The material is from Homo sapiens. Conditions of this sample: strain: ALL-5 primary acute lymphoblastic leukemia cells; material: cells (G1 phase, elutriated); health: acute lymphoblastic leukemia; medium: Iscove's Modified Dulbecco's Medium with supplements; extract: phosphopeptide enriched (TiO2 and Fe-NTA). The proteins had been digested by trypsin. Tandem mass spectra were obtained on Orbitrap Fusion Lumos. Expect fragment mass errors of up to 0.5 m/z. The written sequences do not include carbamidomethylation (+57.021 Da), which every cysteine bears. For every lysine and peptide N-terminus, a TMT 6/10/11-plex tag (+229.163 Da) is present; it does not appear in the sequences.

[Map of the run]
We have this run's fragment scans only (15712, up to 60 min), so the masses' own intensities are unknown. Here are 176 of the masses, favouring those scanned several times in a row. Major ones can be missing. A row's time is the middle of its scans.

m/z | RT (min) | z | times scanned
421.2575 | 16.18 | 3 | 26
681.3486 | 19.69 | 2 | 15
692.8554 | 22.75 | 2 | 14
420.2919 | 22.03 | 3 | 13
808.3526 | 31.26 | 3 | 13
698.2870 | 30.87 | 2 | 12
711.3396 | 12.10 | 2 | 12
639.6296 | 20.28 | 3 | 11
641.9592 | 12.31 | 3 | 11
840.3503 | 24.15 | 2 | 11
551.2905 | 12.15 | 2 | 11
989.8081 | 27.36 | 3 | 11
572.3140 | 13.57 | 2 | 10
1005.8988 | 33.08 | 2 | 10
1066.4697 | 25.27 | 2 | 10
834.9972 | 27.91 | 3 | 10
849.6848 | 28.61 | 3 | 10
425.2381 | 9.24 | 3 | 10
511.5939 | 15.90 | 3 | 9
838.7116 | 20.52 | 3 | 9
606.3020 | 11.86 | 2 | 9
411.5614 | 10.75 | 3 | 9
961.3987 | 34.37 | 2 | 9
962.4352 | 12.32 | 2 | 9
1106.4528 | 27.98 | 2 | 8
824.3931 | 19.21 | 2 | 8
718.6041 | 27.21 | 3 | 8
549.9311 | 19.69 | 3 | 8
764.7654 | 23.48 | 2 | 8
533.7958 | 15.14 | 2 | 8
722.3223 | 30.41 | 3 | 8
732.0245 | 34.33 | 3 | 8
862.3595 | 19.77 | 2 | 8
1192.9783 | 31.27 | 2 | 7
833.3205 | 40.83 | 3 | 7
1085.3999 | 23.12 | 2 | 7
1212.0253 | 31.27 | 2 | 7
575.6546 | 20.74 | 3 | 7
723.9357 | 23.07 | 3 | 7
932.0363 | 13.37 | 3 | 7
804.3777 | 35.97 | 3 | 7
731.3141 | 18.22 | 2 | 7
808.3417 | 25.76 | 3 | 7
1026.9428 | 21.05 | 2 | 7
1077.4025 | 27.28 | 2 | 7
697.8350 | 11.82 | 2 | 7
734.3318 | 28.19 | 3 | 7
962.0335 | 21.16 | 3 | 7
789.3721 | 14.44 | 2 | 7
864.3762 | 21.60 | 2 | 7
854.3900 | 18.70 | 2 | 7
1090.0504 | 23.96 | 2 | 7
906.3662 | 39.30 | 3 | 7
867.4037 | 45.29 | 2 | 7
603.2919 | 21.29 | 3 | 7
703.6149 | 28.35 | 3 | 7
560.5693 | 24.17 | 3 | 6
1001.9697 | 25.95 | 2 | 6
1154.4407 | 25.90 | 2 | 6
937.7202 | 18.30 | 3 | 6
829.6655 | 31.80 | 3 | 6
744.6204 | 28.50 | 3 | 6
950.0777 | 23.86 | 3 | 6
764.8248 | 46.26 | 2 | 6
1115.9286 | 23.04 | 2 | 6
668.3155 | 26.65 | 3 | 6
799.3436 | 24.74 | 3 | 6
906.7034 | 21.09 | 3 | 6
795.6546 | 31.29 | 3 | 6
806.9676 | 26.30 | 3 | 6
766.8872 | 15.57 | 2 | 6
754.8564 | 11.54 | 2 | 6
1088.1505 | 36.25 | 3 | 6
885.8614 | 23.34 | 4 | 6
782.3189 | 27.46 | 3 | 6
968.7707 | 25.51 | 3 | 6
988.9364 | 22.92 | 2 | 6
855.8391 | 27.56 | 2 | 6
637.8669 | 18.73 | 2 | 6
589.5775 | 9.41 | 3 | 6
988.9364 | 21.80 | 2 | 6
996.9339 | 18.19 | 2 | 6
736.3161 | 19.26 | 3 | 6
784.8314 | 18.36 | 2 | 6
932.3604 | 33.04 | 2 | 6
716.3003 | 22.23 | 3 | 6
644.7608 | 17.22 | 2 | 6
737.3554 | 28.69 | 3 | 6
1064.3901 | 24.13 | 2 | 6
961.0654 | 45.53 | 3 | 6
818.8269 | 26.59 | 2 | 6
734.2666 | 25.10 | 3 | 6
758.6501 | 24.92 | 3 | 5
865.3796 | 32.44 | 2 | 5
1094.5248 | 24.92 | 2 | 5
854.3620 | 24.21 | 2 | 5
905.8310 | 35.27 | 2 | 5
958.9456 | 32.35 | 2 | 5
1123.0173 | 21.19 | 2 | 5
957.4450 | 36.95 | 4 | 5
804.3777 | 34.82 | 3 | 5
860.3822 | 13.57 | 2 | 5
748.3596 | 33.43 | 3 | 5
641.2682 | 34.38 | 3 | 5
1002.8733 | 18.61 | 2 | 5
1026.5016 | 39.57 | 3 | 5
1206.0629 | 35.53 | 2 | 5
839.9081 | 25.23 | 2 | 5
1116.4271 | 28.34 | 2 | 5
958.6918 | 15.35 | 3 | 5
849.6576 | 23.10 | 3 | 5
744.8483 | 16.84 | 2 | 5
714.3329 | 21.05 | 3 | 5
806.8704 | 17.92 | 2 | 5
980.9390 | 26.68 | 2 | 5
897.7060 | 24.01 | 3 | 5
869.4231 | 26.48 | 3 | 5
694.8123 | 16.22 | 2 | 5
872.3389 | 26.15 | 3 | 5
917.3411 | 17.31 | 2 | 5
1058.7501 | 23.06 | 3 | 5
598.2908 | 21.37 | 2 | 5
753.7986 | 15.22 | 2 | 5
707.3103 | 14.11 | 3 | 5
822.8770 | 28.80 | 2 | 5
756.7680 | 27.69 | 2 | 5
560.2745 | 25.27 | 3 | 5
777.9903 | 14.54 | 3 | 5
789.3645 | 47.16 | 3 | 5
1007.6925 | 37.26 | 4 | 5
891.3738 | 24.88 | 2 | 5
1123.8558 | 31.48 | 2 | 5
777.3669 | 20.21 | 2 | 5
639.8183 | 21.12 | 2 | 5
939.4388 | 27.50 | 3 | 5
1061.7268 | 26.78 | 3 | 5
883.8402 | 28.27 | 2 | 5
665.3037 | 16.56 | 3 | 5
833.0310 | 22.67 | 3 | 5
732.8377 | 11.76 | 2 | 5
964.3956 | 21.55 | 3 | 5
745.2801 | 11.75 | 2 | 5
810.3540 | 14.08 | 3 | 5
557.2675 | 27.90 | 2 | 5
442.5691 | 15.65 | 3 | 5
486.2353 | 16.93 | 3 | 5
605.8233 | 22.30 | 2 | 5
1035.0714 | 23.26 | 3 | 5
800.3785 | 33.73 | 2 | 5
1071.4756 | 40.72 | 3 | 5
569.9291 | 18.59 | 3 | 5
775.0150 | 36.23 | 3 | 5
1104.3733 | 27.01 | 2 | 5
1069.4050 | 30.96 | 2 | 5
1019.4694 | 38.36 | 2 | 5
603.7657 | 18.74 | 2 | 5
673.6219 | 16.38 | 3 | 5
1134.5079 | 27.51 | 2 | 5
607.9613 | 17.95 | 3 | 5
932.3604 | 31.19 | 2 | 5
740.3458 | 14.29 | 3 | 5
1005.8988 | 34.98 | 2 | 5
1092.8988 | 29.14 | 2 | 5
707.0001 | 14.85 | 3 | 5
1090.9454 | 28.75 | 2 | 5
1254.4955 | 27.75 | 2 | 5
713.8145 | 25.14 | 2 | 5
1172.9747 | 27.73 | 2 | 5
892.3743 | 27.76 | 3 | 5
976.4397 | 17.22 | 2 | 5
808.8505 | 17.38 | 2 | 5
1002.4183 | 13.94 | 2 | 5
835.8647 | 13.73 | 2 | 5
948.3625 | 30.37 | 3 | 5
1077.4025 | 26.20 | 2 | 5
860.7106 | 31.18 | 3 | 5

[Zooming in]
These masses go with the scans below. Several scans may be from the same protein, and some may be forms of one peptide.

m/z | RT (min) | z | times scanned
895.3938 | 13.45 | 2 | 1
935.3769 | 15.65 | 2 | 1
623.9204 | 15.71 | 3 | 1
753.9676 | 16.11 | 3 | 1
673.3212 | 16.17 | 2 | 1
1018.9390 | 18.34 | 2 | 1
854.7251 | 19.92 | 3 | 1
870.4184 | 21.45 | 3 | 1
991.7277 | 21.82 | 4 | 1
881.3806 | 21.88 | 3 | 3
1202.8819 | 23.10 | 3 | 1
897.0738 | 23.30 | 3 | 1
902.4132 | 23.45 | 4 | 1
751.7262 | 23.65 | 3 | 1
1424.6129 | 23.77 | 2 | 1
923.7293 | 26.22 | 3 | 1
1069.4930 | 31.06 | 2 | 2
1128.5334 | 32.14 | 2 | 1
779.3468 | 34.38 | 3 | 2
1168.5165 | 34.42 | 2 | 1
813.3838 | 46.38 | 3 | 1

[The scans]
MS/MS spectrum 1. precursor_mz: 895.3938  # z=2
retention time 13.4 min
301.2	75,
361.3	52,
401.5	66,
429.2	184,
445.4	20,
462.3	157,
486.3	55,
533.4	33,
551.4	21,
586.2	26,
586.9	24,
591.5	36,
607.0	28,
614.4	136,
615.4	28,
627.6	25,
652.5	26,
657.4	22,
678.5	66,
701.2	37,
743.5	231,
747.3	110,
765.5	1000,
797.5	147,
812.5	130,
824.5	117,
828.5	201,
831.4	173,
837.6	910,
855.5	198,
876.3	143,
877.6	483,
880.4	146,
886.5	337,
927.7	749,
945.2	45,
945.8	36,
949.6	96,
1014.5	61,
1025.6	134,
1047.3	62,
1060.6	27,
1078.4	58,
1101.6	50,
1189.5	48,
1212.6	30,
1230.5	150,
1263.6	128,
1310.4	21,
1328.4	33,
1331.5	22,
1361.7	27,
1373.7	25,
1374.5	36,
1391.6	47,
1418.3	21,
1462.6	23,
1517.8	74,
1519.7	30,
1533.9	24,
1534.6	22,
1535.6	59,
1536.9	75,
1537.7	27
Shortlist:
1. AQGQES(ph)DSSETSVR | 95%
What each peak is:
b1: 301.2
y3: 361.3
b2: 429.2
y4: 462.3
b3: 486.3
y5: 591.5
b4: 614.4
b4 isotope: 615.4
y6: 678.5
b5: 743.5
y7: 765.5
b6-H3PO4: 812.5
y8: 880.4
parent-H2O++: 886.5
b7-H3PO4: 927.7
y9-H3PO4: 949.6
b8-H3PO4: 1014.5
b7: 1025.6
y10-H3PO4: 1078.4
b9-H3PO4: 1101.6
b10-H3PO4: 1230.5
y12-H3PO4: 1263.6
b11-H3PO4: 1331.5
y12: 1361.7
y13-H3PO4: 1391.6
b13-H3PO4: 1517.8

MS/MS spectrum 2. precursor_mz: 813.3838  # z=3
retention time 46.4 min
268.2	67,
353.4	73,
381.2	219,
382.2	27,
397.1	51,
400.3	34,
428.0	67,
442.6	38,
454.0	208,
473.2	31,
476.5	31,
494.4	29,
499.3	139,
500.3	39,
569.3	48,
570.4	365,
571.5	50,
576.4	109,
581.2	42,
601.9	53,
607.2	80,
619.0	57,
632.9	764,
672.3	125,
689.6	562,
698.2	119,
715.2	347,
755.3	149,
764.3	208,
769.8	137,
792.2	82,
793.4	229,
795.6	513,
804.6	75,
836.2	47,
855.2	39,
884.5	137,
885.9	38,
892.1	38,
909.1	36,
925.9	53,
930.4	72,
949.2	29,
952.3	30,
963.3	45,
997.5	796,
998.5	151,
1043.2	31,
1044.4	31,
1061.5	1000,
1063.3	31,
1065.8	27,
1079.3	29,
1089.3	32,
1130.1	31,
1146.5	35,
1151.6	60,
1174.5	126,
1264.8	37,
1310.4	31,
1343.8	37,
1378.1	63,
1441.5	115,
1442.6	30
Shortlist:
1. GLGLPGCIPGLLPENS(ph)M(ox)DCI | 90%
What each peak is:
b2: 400.3
b8++: 499.3
b4: 570.4
b4 isotope: 571.5
b10++: 576.4
b11++: 632.9
b12++: 689.6
b14-H2O++: 793.4
b7: 884.5
y8-H3PO4: 963.3
b8: 997.5
b8 isotope: 998.5
y8-NH3: 1044.4
y8: 1061.5
b10: 1151.6
y9: 1174.5
b11: 1264.8
y12-H3PO4: 1343.8
y12: 1441.5
y12 isotope: 1442.6

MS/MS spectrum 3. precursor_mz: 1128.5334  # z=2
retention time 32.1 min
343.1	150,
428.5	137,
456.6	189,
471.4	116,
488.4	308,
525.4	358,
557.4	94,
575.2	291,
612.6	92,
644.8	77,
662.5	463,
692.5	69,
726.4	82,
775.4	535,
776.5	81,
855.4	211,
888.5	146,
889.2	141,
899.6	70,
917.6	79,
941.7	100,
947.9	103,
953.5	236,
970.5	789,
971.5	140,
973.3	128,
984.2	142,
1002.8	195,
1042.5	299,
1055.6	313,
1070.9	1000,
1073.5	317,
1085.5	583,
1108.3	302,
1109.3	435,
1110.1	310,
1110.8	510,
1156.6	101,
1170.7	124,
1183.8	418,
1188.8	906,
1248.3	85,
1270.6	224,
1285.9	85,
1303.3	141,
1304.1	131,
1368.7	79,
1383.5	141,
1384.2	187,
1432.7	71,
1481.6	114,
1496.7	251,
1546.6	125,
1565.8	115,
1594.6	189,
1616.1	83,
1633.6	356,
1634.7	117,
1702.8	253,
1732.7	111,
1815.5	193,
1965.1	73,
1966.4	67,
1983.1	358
Shortlist:
1. LLS(ph)SNEDDANILSSPTDR | 75%
2. LLSS(ph)NEDDANILSSPTDR | 20%
What each peak is (first sequence):
b1: 343.1
a2: 428.5
b2: 456.6
y4-NH3: 471.4
y4: 488.4
b3-H3PO4: 525.4
y5-H2O: 557.4
y5: 575.2
b4-H3PO4: 612.6
y6: 662.5
b4-H2O: 692.5
b5-H3PO4: 726.4
y7: 775.4
y7 isotope: 776.5
b6-H3PO4: 855.4
y8: 888.5
b6: 953.5
b7-H3PO4: 970.5
b7-H3PO4 isotope: 971.5
y9: 1002.8
y10: 1073.5
b8-H3PO4: 1085.5
b9-H3PO4: 1156.6
y11-H2O: 1170.7
b8: 1183.8
y11: 1188.8
b10-H3PO4: 1270.6
b10: 1368.7
y13: 1432.7
b11: 1481.6
b12-H3PO4: 1496.7
y14: 1546.6
y15: 1633.6
y15 isotope: 1634.7
y16-H3PO4: 1702.8

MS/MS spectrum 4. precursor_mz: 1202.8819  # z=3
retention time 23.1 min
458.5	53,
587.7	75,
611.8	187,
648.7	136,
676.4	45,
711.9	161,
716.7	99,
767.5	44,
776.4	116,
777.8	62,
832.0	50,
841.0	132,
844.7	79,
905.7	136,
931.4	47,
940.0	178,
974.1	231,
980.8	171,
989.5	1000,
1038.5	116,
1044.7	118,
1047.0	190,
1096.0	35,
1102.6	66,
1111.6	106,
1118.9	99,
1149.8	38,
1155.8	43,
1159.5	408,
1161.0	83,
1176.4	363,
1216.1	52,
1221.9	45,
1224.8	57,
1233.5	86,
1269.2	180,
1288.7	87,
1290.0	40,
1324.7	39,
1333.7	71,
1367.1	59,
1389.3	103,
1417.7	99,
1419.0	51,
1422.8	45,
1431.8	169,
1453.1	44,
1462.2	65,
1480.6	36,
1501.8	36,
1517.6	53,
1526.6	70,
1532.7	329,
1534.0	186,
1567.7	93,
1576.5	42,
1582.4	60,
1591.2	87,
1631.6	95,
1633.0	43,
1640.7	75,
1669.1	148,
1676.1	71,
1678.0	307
Shortlist:
1. VEEEQEADEEDVS(ph)EEEAESKEGTNK | 60%
2. VEEEQEADEEDVSEEEAES(ph)KEGTNK | 35%
What each peak is (first sequence):
b2: 458.5
b3: 587.7
y7++: 611.8
y4: 648.7
y9++: 711.9
b4: 716.7
y5: 777.8
b5: 844.7
b7 or b16-H3PO4++: 1044.7
y15-H3PO4++: 1047.0
y15++: 1096.0
y7: 1221.9
y17++: 1224.8
y18-H3PO4++: 1233.5
b9: 1288.7
b10: 1417.7
y22-H2O++: 1501.8
y23-H3PO4++: 1526.6
b11: 1532.7
y24-H3PO4++: 1591.2

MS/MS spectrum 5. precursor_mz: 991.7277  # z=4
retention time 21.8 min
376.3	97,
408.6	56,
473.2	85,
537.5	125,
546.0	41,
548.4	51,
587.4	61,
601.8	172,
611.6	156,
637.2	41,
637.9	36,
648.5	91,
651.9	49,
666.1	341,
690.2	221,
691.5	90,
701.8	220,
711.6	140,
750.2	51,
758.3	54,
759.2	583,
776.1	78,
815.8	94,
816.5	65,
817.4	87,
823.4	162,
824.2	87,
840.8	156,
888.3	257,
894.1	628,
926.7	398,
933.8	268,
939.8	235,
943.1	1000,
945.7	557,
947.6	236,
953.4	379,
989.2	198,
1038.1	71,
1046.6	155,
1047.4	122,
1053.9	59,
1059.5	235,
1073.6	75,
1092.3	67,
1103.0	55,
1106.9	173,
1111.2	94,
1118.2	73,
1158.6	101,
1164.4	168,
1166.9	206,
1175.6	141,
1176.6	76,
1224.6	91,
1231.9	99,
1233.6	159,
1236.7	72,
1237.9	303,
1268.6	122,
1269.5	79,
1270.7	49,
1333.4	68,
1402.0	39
Shortlist:
1. KVEEEQEADEEDVS(ph)EEEAESKEGTNK | 85%
2. KVEEEQEADEEDVSEEEAES(ph)KEGTNK | 10%
What each peak is (first sequence):
y1: 376.3
b3++: 408.6
b4++ or y2-NH3: 473.2
b5++: 537.5
b1: 587.4
y7++: 611.6
y4: 648.5
b7++: 666.1
y9++: 711.6
b9++: 759.2
y10++: 776.1
b10++: 823.4
b11++: 888.3
b4-H2O: 926.7
y13-H3PO4++: 939.8
b12++: 945.7
y14++: 1038.1
y15-H3PO4++: 1046.6
b5: 1073.6
y16-H3PO4++: 1111.2
b16-H3PO4++: 1158.6
y17-H3PO4++: 1175.6
y17++: 1224.6
y19-H3PO4++: 1268.6
y20-H3PO4++: 1333.4
b8: 1402.0

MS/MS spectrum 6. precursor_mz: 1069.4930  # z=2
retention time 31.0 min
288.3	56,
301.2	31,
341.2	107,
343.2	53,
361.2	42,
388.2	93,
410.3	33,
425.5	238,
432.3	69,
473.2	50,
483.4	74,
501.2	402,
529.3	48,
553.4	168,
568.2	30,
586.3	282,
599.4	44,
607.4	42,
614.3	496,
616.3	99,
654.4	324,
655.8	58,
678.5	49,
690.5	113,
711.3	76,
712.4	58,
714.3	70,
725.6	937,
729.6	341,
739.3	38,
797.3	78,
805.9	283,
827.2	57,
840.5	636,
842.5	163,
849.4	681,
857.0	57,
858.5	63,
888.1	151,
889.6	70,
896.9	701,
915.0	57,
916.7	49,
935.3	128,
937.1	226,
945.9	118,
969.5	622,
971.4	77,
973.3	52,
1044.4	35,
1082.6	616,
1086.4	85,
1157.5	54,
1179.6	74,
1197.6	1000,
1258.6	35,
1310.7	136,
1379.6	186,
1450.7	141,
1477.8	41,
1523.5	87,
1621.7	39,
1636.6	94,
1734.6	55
Shortlist: no peptide assigned

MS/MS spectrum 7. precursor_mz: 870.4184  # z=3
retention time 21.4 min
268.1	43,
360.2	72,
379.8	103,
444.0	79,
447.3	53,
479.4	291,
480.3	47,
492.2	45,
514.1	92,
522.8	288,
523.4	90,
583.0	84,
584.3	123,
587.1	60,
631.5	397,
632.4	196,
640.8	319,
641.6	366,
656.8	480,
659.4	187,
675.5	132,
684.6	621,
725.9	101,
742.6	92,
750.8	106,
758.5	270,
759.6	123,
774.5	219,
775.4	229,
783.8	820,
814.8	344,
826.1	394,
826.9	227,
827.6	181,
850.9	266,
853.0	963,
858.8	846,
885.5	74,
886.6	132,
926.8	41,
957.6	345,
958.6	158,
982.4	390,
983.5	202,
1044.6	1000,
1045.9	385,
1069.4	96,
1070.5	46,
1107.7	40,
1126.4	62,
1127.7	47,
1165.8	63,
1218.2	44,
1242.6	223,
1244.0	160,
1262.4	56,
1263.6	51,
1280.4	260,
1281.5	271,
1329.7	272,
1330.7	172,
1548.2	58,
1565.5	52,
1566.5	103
Shortlist:
1. ALSSAVQASPTSPGGSPSS(ph)PSSGQR | 85%
2. ALSSAVQASPTSPGGSPS(ph)SPSSGQR | 15%
What each peak is (first sequence):
y5++: 268.1
y3: 360.2
b6++: 379.8
y4: 447.3
b8++: 479.4
b9++: 522.8
y13++: 640.8
b5: 659.4
y14-H2O++: 675.5
y14++: 684.6
y15-H2O++: 725.9
b14++: 742.6
b6: 758.5
b6 isotope: 759.6
y16-H2O++: 774.5
y16++: 783.8
b16++: 814.8
y17++: 826.9
y8: 885.5
b7: 886.6
b8: 957.6
b8 isotope: 958.6
y9: 982.4
y9 isotope: 983.5
b9: 1044.6
y22-H2O++: 1045.9
y10: 1069.4
y10 isotope: 1070.5
y11: 1126.4
b24++: 1218.2
b11: 1242.6
y13: 1280.4
b12: 1329.7
b12 isotope: 1330.7

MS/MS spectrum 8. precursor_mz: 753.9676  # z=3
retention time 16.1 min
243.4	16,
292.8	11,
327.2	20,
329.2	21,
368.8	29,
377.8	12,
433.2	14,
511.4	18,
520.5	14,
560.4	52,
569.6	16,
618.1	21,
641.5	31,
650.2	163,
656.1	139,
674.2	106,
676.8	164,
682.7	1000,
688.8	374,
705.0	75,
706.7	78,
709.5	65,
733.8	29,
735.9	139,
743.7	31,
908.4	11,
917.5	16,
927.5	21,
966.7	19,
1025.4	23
Shortlist:
1. AQGQES(ph)DS(ph)SETS(ph)VRGPR | 35%
2. AQGQES(ph)DSS(ph)ETS(ph)VRGPR | 30%
3. AQGQES(ph)DS(ph)SET(ph)SVRGPR | 5%
4. something else | 30%
What each peak is (first sequence):
y3: 329.2
y10++: 618.1
b10-H3PO4++: 656.1
b10++: 705.0
b11-H3PO4++: 706.7
b7-H3PO4: 927.5
b7: 1025.4

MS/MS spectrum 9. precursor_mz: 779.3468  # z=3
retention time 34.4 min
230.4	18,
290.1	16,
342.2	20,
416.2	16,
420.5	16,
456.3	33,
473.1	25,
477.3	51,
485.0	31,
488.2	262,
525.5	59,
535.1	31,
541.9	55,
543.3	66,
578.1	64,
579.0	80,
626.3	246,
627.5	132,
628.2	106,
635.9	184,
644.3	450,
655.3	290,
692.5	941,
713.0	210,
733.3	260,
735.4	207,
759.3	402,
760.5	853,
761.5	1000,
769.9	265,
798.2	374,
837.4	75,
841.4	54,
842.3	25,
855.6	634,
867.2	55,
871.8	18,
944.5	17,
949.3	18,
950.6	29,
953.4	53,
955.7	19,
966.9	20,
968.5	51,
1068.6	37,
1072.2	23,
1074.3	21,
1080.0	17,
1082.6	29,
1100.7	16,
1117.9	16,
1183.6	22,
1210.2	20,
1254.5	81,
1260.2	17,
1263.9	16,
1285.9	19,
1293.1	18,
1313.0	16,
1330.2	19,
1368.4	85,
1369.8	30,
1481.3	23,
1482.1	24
Shortlist:
1. LLS(ph)SNEDDANILSS(ph)PTDR | 65%
2. LLSS(ph)NEDDANILSS(ph)PTDR | 30%
What each peak is (first sequence):
b2: 456.3
y8++: 485.0
y4: 488.2
y9++: 541.9
b9-H3PO4++: 579.0
b9++: 628.2
b10-H3PO4++: 635.9
y6-H3PO4: 644.3
y5: 655.3
y12++ or b11-H3PO4++: 692.5
b12++: 798.2
y7-H2O: 837.4
b13++: 841.4
y7 or b6-H3PO4: 855.6
b6: 953.4
y8: 968.5
b7: 1068.6
y9: 1082.6
b8: 1183.6
b9: 1254.5
b10: 1368.4

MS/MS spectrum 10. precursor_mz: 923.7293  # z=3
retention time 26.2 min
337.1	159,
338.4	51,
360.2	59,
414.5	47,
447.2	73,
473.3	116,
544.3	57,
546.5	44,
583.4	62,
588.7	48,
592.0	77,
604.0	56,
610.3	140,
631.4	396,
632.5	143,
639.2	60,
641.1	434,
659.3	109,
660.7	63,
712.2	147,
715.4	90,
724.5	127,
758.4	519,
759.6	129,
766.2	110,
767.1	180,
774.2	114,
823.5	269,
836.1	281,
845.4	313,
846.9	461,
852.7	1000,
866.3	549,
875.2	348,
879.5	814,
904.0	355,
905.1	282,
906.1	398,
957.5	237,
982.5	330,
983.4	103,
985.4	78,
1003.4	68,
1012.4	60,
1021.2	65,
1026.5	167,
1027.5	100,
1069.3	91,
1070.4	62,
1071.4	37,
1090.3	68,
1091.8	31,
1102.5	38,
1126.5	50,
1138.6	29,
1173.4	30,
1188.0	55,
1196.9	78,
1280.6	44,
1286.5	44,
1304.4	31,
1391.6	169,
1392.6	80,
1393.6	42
Compared with scan 7, the neutral mass is about 159.93 Da heavier. Shared peaks include that scan's b8, y3, y4, y9, y10, y11, y13 and y13++.
Shortlist:
1. ALSSAVQAS(ph)PTS(ph)PGGSPSS(ph)PSSGQR | 75%
2. ALSSAVQAS(ph)PT(ph)SPGGSPSS(ph)PSSGQR | 10%
3. ALSSAVQAS(ph)PTS(ph)PGGSPS(ph)SPSSGQR | 5%
What each peak is (first sequence):
y3: 360.2
b2: 414.5
y4: 447.2
a3: 473.3
y6: 631.4
y6 isotope: 632.5
y13++: 641.1
b5: 659.3
y14-H2O++: 715.4
y14++: 724.5
b6: 758.4
b6 isotope: 759.6
y16++: 823.5
b16-H3PO4++: 845.4
b8: 957.5
y9: 982.5
y9 isotope: 983.4
b19-H3PO4++: 1021.2
b9-H3PO4: 1026.5
b9-H3PO4 isotope: 1027.5
y10: 1069.3
y10 isotope: 1070.4
y11: 1126.5
y13: 1280.6
b12-H3PO4: 1391.6
b12-H3PO4 isotope: 1392.6

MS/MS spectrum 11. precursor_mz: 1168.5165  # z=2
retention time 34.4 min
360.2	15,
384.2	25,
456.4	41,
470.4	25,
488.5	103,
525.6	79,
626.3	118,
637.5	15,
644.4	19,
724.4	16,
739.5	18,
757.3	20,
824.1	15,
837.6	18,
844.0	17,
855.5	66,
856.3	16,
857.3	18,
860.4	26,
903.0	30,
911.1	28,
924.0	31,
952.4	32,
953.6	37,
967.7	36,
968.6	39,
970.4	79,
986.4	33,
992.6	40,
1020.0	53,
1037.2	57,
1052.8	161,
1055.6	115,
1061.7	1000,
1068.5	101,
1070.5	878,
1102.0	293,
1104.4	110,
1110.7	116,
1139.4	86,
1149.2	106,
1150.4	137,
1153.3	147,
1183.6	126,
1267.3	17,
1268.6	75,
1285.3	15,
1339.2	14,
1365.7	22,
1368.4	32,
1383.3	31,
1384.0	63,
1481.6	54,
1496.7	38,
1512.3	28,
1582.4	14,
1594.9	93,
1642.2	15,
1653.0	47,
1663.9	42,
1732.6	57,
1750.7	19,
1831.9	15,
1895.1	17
Shortlist:
1. LLS(ph)SNEDDANILSS(ph)PTDR | 55%
2. LLS(ph)SNEDDANILS(ph)SPTDR | 25%
3. LLSS(ph)NEDDANILSS(ph)PTDR | 10%
4. LLSS(ph)NEDDANILS(ph)SPTDR | 5%
What each peak is (first sequence):
b2: 456.4
y4-H2O: 470.4
y4: 488.5
b3-H3PO4: 525.6
y6-H3PO4: 644.4
y7-H3PO4: 757.3
b6: 953.6
y8: 968.6
b7-H3PO4: 970.4
y10-H3PO4: 1055.6
b7: 1068.5
y10: 1153.3
b8: 1183.6
y11: 1268.6
y12-H2O: 1365.7
b10: 1368.4
b11-H3PO4: 1384.0
b11: 1481.6
b12-H3PO4: 1496.7
b12: 1594.9
b13-H2O: 1663.9

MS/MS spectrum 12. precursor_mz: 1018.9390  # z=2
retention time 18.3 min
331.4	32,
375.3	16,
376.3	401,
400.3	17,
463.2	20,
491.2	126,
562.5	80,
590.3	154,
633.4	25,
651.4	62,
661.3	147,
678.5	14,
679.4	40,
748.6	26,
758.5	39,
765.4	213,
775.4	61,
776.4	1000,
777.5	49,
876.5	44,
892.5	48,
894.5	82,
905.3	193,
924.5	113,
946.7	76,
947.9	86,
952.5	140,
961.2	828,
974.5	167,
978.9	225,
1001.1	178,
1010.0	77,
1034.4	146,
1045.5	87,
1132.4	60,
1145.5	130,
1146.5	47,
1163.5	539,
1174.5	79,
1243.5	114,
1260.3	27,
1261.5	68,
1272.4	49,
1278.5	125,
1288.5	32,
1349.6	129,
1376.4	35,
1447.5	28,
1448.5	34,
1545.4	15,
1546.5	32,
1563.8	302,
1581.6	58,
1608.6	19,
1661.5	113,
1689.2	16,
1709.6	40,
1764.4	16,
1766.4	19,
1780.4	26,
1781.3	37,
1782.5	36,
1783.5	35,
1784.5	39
Shortlist:
1. TCVADES(ph)AENCDK | 99%
What each peak is:
b1: 331.4
y1: 376.3
a2: 463.2
b2 or y2: 491.2
b3: 590.3
y3: 651.4
b4: 661.3
y4: 765.4
b5: 776.4
b5 isotope: 777.5
y5-H2O: 876.5
y5: 894.5
b6: 905.3
b7-H3PO4: 974.5
parent-H2O++: 1010.0
y7-H3PO4: 1034.4
b8-H3PO4: 1045.5
y7: 1132.4
y8-H3PO4: 1163.5
b9-H3PO4: 1174.5
y8-H2O: 1243.5
y8: 1261.5
b9: 1272.4
y9-H3PO4: 1278.5
b10-H3PO4: 1288.5
y10-H3PO4: 1349.6
y9: 1376.4
y10: 1447.5
b12-H3PO4: 1563.8
y12-H3PO4: 1608.6
b12: 1661.5

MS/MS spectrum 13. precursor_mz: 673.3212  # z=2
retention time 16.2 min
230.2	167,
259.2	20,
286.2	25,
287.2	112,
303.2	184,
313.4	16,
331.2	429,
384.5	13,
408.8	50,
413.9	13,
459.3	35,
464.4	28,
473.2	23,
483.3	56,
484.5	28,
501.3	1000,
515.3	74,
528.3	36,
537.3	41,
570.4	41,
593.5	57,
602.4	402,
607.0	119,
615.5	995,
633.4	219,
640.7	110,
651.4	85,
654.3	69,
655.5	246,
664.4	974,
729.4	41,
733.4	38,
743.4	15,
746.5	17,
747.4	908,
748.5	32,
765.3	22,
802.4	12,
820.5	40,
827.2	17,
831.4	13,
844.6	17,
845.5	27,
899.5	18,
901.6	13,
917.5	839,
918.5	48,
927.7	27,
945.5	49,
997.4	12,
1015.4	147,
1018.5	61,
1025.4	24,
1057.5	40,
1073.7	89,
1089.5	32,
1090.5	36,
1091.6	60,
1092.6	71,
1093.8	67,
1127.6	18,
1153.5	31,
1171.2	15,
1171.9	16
Shortlist:
1. TPSYS(ph)PTQR | 99%
What each peak is:
y2-NH3: 286.2
a1 or y2: 303.2
b1: 331.2
y8-H3PO4++: 459.3
y4-H2O: 483.3
y4: 501.3
b3: 515.3
y5-H3PO4: 570.4
parent-H2O++: 664.4
y6-H3PO4: 733.4
b5-H3PO4: 747.4
b5-H3PO4 isotope: 748.5
y7-H3PO4: 820.5
b6-H3PO4: 844.6
y8-H3PO4: 917.5
b7-H3PO4: 945.5
y8-H2O: 997.4
y8: 1015.4
b7-H2O: 1025.4
b8-H3PO4: 1073.7
b8-H2O: 1153.5

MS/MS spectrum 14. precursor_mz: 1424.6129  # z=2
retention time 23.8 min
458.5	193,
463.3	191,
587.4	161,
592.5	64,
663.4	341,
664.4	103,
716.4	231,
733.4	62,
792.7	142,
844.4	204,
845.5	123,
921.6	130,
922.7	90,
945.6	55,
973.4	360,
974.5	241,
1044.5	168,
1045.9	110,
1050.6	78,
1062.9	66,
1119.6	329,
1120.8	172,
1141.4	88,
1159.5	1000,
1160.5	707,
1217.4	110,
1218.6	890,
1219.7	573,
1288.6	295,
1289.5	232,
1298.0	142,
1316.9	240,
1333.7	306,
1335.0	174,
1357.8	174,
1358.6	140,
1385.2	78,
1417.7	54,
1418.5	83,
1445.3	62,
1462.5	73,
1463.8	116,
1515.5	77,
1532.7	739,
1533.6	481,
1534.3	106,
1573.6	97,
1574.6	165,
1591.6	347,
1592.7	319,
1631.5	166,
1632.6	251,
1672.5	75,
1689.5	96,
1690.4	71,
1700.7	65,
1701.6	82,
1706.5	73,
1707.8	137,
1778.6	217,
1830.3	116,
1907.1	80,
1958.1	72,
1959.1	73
Shortlist:
1. VEEEQEADEEDVS(ph)EEEAESK | 99%
What each peak is:
y2: 463.3
b3: 587.4
y3: 592.5
y4: 663.4
y4 isotope: 664.4
b4: 716.4
b5: 844.4
y6: 921.6
y6 isotope: 922.7
a6: 945.6
b6: 973.4
b6 isotope: 974.5
b7: 1044.5
y7: 1050.6
y8-H3PO4: 1119.6
y8-H3PO4 isotope: 1120.8
b8-H2O: 1141.4
b8: 1159.5
b8 isotope: 1160.5
y8: 1217.4
y9-H3PO4: 1218.6
y9-H3PO4 isotope: 1219.7
b9: 1288.6
b9 isotope: 1289.5
y10-H3PO4: 1333.7
b10: 1417.7
b11-NH3: 1515.5
b11: 1532.7
b11 isotope: 1533.6
y12-H3PO4: 1591.6
y12-H3PO4 isotope: 1592.7
b13-H3PO4: 1700.7
b13-H3PO4 isotope: 1701.6

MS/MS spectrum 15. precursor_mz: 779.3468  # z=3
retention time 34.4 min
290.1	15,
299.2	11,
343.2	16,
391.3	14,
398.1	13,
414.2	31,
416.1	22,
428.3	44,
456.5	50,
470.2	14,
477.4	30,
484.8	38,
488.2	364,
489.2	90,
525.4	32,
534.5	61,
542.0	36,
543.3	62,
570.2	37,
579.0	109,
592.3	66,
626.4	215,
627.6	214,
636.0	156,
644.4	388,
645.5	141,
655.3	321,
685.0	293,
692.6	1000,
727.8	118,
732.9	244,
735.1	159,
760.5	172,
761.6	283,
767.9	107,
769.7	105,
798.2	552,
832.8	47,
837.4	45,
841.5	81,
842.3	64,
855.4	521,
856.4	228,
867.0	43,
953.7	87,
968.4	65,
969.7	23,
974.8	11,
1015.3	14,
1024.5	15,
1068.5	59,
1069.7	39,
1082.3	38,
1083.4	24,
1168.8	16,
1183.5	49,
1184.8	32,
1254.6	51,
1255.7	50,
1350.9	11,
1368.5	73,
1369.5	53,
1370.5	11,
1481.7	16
Shortlist:
1. LLS(ph)SNEDDANILSS(ph)PTDR | 65%
2. LLSS(ph)NEDDANILSS(ph)PTDR | 30%
What each peak is (first sequence):
b2: 456.5
y8++: 484.8
y4: 488.2
y4 isotope: 489.2
b3-H3PO4: 525.4
y9++: 542.0
b9-H3PO4++: 579.0
b8++: 592.3
b10-H3PO4++: 636.0
y6-H3PO4: 644.4
y6-H3PO4 isotope: 645.5
y5: 655.3
b10++: 685.0
y12++ or b11-H3PO4++: 692.6
b12++: 798.2
y7-H2O: 837.4
b13++: 841.5
y7: 855.4
y7 isotope: 856.4
y8: 968.4
b7: 1068.5
b8: 1183.5
b9: 1254.6
b9 isotope: 1255.7
b10: 1368.5
b10 isotope: 1369.5
b11: 1481.7

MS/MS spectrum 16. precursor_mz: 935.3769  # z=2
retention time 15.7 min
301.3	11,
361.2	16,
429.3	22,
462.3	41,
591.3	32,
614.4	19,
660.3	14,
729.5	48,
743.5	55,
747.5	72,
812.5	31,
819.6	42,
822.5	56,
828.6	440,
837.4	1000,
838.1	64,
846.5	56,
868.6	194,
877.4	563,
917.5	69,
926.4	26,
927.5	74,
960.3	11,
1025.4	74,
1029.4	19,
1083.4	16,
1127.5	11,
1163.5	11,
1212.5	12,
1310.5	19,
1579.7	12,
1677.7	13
Compared with scan 1, this peptide measures about 79.97 Da heavier. Recurring here: scan 1's b1, b2, b4, b5, b7, y3, y4 and y5.
Shortlist:
1. AQGQES(ph)DSS(ph)ETSVR | 70%
2. AQGQES(ph)DS(ph)SETSVR | 25%
What each peak is (first sequence):
b1: 301.3
y3: 361.2
b2: 429.3
y4: 462.3
y5: 591.3
b4: 614.4
y6-H3PO4: 660.3
b5: 743.5
y7-H3PO4: 747.5
b6-H3PO4: 812.5
parent-H2O++: 926.4
b7-H3PO4: 927.5
b7: 1025.4
y9-H3PO4: 1029.4
b10-H3PO4: 1310.5
b13-H2O: 1677.7

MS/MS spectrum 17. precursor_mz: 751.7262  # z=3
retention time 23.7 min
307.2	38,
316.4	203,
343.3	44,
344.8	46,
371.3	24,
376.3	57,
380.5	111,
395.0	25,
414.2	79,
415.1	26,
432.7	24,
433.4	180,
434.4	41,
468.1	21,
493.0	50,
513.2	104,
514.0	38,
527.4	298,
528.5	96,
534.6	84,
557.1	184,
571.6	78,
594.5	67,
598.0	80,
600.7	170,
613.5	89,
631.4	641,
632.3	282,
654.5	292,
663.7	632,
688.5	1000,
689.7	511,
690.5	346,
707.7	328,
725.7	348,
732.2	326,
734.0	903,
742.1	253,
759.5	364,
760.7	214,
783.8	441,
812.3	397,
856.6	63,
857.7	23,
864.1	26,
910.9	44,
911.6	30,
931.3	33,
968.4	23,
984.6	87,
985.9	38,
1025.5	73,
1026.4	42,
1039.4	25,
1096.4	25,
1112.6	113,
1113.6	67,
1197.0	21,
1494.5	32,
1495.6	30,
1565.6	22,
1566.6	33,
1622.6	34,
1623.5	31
Shortlist:
1. LALSQNQQSS(ph)GAAGPTGK | 85%
2. LALSQNQQS(ph)SGAAGPTGK | 15%
What each peak is (first sequence):
y4++: 316.4
b1: 343.3
y5++: 344.8
y1: 376.3
y6++: 380.5
b2: 414.2
b2 isotope: 415.1
y2: 433.4
y2 isotope: 434.4
b3: 527.4
b3 isotope: 528.5
b8++: 557.1
b9++: 600.7
y4-H2O: 613.5
y4: 631.4
y4 isotope: 632.3
b11-H3PO4++: 663.7
y5: 688.5
y13-H3PO4++: 707.7
y6: 759.5
b13++: 783.8
b14++: 812.3
b6: 856.6
b6 isotope: 857.7
y15++: 864.1
b16++: 910.9
b7: 984.6
b8: 1112.6
b8 isotope: 1113.6

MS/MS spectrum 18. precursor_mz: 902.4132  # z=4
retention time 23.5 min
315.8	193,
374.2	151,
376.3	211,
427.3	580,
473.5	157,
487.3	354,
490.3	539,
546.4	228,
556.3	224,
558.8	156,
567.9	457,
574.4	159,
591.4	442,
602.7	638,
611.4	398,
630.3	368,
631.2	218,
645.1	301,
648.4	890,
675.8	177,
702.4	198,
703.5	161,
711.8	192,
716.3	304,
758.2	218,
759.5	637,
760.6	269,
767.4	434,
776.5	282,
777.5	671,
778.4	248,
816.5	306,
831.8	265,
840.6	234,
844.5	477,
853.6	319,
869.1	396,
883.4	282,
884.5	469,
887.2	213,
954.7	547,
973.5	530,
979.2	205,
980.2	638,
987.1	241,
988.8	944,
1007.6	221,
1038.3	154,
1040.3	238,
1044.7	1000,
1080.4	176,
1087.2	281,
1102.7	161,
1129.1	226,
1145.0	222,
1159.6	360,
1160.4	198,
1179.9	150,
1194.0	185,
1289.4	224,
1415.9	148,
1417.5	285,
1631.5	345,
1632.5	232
Relative to scan 5, this peptide measures about 357.26 Da lighter. The peaks in common include that scan's y1, y4, y7++ and y14++. Shifted by that mass: that scan's b5 to 716.3 (b4 here).
Shortlist:
1. VEEEQEADEEDVS(ph)EEEAESKEGTNK | 95%
What each peak is:
y1: 376.3
y2: 490.3
y6++: 567.9
y3-NH3: 574.4
y3: 591.4
y7++: 611.4
y4: 648.4
y8++: 675.8
b4: 716.3
y5-H2O: 759.5
y5-H2O isotope: 760.6
y5: 777.5
y5 isotope: 778.4
b12++: 816.5
y11++: 840.6
b5: 844.5
b6: 973.5
b15-H3PO4++: 980.2
y13++: 988.8
y22+++: 1007.6
y14++: 1038.3
b16-H3PO4++ or b7: 1044.7
b17++: 1129.1
b18-H3PO4++: 1145.0
b8: 1159.6
b8 isotope: 1160.4
b20++: 1415.9

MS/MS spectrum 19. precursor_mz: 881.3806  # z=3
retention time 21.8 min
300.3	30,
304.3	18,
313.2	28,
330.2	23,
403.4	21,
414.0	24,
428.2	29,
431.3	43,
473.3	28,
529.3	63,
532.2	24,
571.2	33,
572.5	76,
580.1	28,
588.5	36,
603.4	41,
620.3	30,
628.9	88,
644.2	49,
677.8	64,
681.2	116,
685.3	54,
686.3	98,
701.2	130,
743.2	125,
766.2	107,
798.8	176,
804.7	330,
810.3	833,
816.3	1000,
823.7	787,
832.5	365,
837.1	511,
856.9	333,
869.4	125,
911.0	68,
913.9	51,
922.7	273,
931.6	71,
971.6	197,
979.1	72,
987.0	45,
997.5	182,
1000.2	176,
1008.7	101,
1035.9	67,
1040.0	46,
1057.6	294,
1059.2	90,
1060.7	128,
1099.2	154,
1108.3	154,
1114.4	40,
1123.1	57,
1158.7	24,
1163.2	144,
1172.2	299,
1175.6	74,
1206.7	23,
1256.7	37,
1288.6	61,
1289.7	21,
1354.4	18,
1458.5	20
Shortlist:
1. NEVNGTSEDIKS(ph)EGDTQS(ph)N | 98%
What each peak is:
y2: 300.3
y3-H3PO4: 330.2
y3: 428.2
y4-H3PO4: 431.3
b2: 473.3
y4: 529.3
b3: 572.5
b9++: 588.5
y6-H3PO4: 603.4
y9-H3PO4++: 628.9
y5: 644.2
y9++: 677.8
y10-H3PO4++: 685.3
b4: 686.3
y6: 701.2
y11-H3PO4++ or b5: 743.2
b11++: 823.7
b13-H3PO4++: 922.7
b7: 931.6
b13++: 971.6
y16-H3PO4++: 987.0
y8: 997.5
b14++: 1000.2
b15-H3PO4++: 1008.7
y16++: 1035.9
b15++: 1057.6
b16-H3PO4++: 1059.2
b8: 1060.7
b16-H2O++: 1099.2
b16++: 1108.3
b17-H3PO4++: 1123.1
b17-H2O++: 1163.2
b17++: 1172.2
b9: 1175.6
b18-H3PO4++: 1206.7
b10: 1288.6
b10 isotope: 1289.7
y9: 1354.4

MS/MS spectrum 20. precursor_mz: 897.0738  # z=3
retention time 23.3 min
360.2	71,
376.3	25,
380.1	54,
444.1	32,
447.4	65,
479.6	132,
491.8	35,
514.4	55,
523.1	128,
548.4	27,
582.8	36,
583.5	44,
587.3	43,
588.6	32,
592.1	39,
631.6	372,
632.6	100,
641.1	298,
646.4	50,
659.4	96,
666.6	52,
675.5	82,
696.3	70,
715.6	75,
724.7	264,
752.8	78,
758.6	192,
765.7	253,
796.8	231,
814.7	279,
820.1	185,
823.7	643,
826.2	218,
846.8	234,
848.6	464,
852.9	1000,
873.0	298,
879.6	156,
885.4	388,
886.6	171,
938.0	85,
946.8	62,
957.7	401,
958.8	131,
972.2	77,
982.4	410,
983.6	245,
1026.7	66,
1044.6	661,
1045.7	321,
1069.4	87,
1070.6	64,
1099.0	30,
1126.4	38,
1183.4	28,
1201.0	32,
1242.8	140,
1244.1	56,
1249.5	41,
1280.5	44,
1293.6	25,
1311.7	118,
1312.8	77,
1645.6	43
Relative to scan 7, this peptide measures about 79.97 Da heavier. Shared peaks include that scan's y3, y4, y8, y9, y10, y11, y13 and y13++. Moved by the same mass, divided by the ion's charge: that scan's y14++ to 724.7, y16++ to 823.7.
Shortlist:
1. ALSSAVQASPTS(ph)PGGSPSS(ph)PSSGQR | 85%
2. ALSSAVQASPTS(ph)PGGSPS(ph)SPSSGQR | 10%
What each peak is (first sequence):
y3: 360.2
y4: 447.4
b8++: 479.6
y9++: 491.8
b9++: 523.1
y12-H2O++: 583.5
y6: 631.6
y6 isotope: 632.6
y13++: 641.1
b5: 659.4
y14-H3PO4++: 675.5
y14++: 724.7
b6: 758.6
y16-H2O++: 814.7
y16++: 823.7
y8: 885.4
b18++: 946.8
b8: 957.7
b8 isotope: 958.8
y9: 982.4
y9 isotope: 983.6
b9-H2O: 1026.7
b9: 1044.6
b9 isotope: 1045.7
y10: 1069.4
y10 isotope: 1070.6
y11: 1126.4
y12: 1183.4
b11: 1242.8
y13: 1280.5
b12-H3PO4: 1311.7
b12-H3PO4 isotope: 1312.8
y16: 1645.6

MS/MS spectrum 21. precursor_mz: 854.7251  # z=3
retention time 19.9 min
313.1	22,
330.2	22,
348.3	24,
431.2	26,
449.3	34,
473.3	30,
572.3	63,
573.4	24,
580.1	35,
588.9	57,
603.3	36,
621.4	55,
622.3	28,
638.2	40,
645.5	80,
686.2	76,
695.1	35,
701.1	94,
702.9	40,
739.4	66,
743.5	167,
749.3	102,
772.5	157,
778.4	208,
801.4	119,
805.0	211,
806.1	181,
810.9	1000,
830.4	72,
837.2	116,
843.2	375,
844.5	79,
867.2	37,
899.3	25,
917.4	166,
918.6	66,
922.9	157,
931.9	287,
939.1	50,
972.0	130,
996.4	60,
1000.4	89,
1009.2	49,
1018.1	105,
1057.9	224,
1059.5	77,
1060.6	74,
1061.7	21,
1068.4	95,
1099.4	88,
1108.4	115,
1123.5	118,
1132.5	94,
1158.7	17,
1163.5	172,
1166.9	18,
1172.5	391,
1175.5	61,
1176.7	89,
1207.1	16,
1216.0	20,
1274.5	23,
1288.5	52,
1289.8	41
Against scan 19, the neutral mass is about 79.97 Da lighter. The peaks in common include that scan's b2, b3, b9, b10, b14++, b15++, b16++ and b17++. Shifted by that mass: that scan's y3 to 348.3, y4 to 449.3, y6 to 621.4, y8 to 917.4, y9 to 1274.5.
Shortlist:
1. NEVNGTSEDIKS(ph)EGDTQSN | 75%
2. NEVNGTSEDIKSEGDTQS(ph)N | 15%
3. NEVNGTSEDIKSEGDT(ph)QSN | 10%
What each peak is (first sequence):
y3-H2O: 330.2
y3: 348.3
y4-H2O: 431.2
y4: 449.3
b2: 473.3
b3: 572.3
b3 isotope: 573.4
y6-H2O: 603.3
y6: 621.4
y6 isotope: 622.3
y11-H3PO4++: 702.9
b5: 743.5
y13-H3PO4++: 810.9
b6: 844.5
y8-H2O: 899.3
y8: 917.4
b13-H3PO4++: 922.9
y15++: 939.1
b14++: 1000.4
b15++: 1057.9
b16-H3PO4++: 1059.5
b16++: 1108.4
b17-H3PO4++: 1123.5
b17-H2O++ or b17-NH3++: 1163.5
b18-H3PO4++: 1166.9
b17++: 1172.5
b9: 1175.5
y9-H3PO4: 1176.7
y9: 1274.5
b10: 1288.5
y10-H3PO4: 1289.8

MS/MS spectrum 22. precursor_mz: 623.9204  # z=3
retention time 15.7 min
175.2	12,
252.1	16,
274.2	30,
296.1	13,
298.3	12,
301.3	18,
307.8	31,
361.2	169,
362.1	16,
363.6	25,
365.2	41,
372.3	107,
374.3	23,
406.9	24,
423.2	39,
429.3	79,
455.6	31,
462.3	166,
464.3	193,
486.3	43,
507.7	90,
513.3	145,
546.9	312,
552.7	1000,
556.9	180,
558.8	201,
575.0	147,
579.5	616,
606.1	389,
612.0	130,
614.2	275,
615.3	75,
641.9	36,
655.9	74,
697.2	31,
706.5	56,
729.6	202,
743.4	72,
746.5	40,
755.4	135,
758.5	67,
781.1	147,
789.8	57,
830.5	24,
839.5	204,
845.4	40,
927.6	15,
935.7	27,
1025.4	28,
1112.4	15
Against scan 1, the neutral mass is about 79.97 Da heavier. Shared peaks include that scan's b1, b2, b3, b4, b5, b7, y3 and y4. Shifted by that mass: scan 1's y6 to 758.5, y7 to 845.4.
Shortlist:
1. AQGQES(ph)DSS(ph)ETSVR | 98%
What each peak is:
y1: 175.2
y2: 274.2
b1: 301.3
y3: 361.2
y3 isotope: 362.1
b5++: 372.3
y7-H3PO4++: 374.3
y7++: 423.2
b2: 429.3
y4: 462.3
b7-H3PO4++: 464.3
b3: 486.3
b8-H3PO4++: 507.7
b7++: 513.3
b8++: 556.9
b4: 614.2
b4 isotope: 615.3
b10-H3PO4++: 655.9
b11-H3PO4++: 706.5
b5: 743.4
b11-H2O++: 746.5
b11++: 755.4
y6: 758.5
b12-H2O++: 789.8
b13-H2O++: 839.5
y7: 845.4
b7: 1025.4
b8: 1112.4

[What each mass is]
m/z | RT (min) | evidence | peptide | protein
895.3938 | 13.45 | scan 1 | AQGQES(ph)DSSETSVR | KMT2A
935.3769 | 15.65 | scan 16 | AQGQES(ph)DSS(ph)ETSVR (site uncertain) | KMT2A
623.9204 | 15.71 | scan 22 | AQGQES(ph)DSS(ph)ETSVR | KMT2A
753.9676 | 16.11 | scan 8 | AQGQES(ph)DS(ph)SETS(ph)VRGPR (only a guess) | KMT2A, if the peptide is right
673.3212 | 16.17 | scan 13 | TPSYS(ph)PTQR | KMT2A
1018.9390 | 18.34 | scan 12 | TCVADES(ph)AENCDK | ALB
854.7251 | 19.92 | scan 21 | NEVNGTSEDIKS(ph)EGDTQSN (site uncertain) | LUC7L3
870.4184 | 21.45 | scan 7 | ALSSAVQASPTSPGGSPSS(ph)PSSGQR (site uncertain) | KMT2A
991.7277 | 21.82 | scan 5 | KVEEEQEADEEDVS(ph)EEEAESKEGTNK (site uncertain) | TMX1
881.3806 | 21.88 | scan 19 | NEVNGTSEDIKS(ph)EGDTQS(ph)N | LUC7L3
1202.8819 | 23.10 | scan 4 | VEEEQEADEEDVS(ph)EEEAESKEGTNK (site uncertain) | TMX1
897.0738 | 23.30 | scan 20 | ALSSAVQASPTS(ph)PGGSPSS(ph)PSSGQR (site uncertain) | KMT2A
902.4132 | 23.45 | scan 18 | VEEEQEADEEDVS(ph)EEEAESKEGTNK | TMX1
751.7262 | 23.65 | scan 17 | LALSQNQQSS(ph)GAAGPTGK (site uncertain) | LUC7L3
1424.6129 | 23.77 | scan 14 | VEEEQEADEEDVS(ph)EEEAESK | TMX1
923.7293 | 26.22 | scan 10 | ALSSAVQAS(ph)PTS(ph)PGGSPSS(ph)PSSGQR (site uncertain) | KMT2A
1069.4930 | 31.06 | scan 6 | not assigned | -
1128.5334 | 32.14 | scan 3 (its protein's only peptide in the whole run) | LLS(ph)SNEDDANILSSPTDR (site uncertain) | MED24 (rests on one peptide)
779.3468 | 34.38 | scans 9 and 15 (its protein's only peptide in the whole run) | LLS(ph)SNEDDANILSS(ph)PTDR (site uncertain) | MED24 (rests on one peptide)
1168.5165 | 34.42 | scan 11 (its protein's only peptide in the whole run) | LLS(ph)SNEDDANILSS(ph)PTDR (site uncertain) | MED24 (rests on one peptide)
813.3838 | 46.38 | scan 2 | GLGLPGCIPGLLPENS(ph)M(ox)DCI | ASF1B

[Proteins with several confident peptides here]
- Scans 1, 7, 10, 13, 16, 20 and 22: 3 peptides of Histone-lysine N-methyltransferase 2A (KMT2A, Q03164). These scans cover residues 1051-1064, 2147-2155 and 3500-3524 of its 3969 residues. Scan 8 may belong here too.
- Scans 4, 5, 14 and 18: 3 peptides of Thioredoxin-related transmembrane protein 1 (TMX1, Q9H3N1). These scans cover residues 234-259 of its 280 residues.
- Scans 17, 19 and 21: 2 peptides of Luc7-like protein 3 (LUC7L3, O95232). These scans cover residues 107-124 and 414-432 of its 432 residues.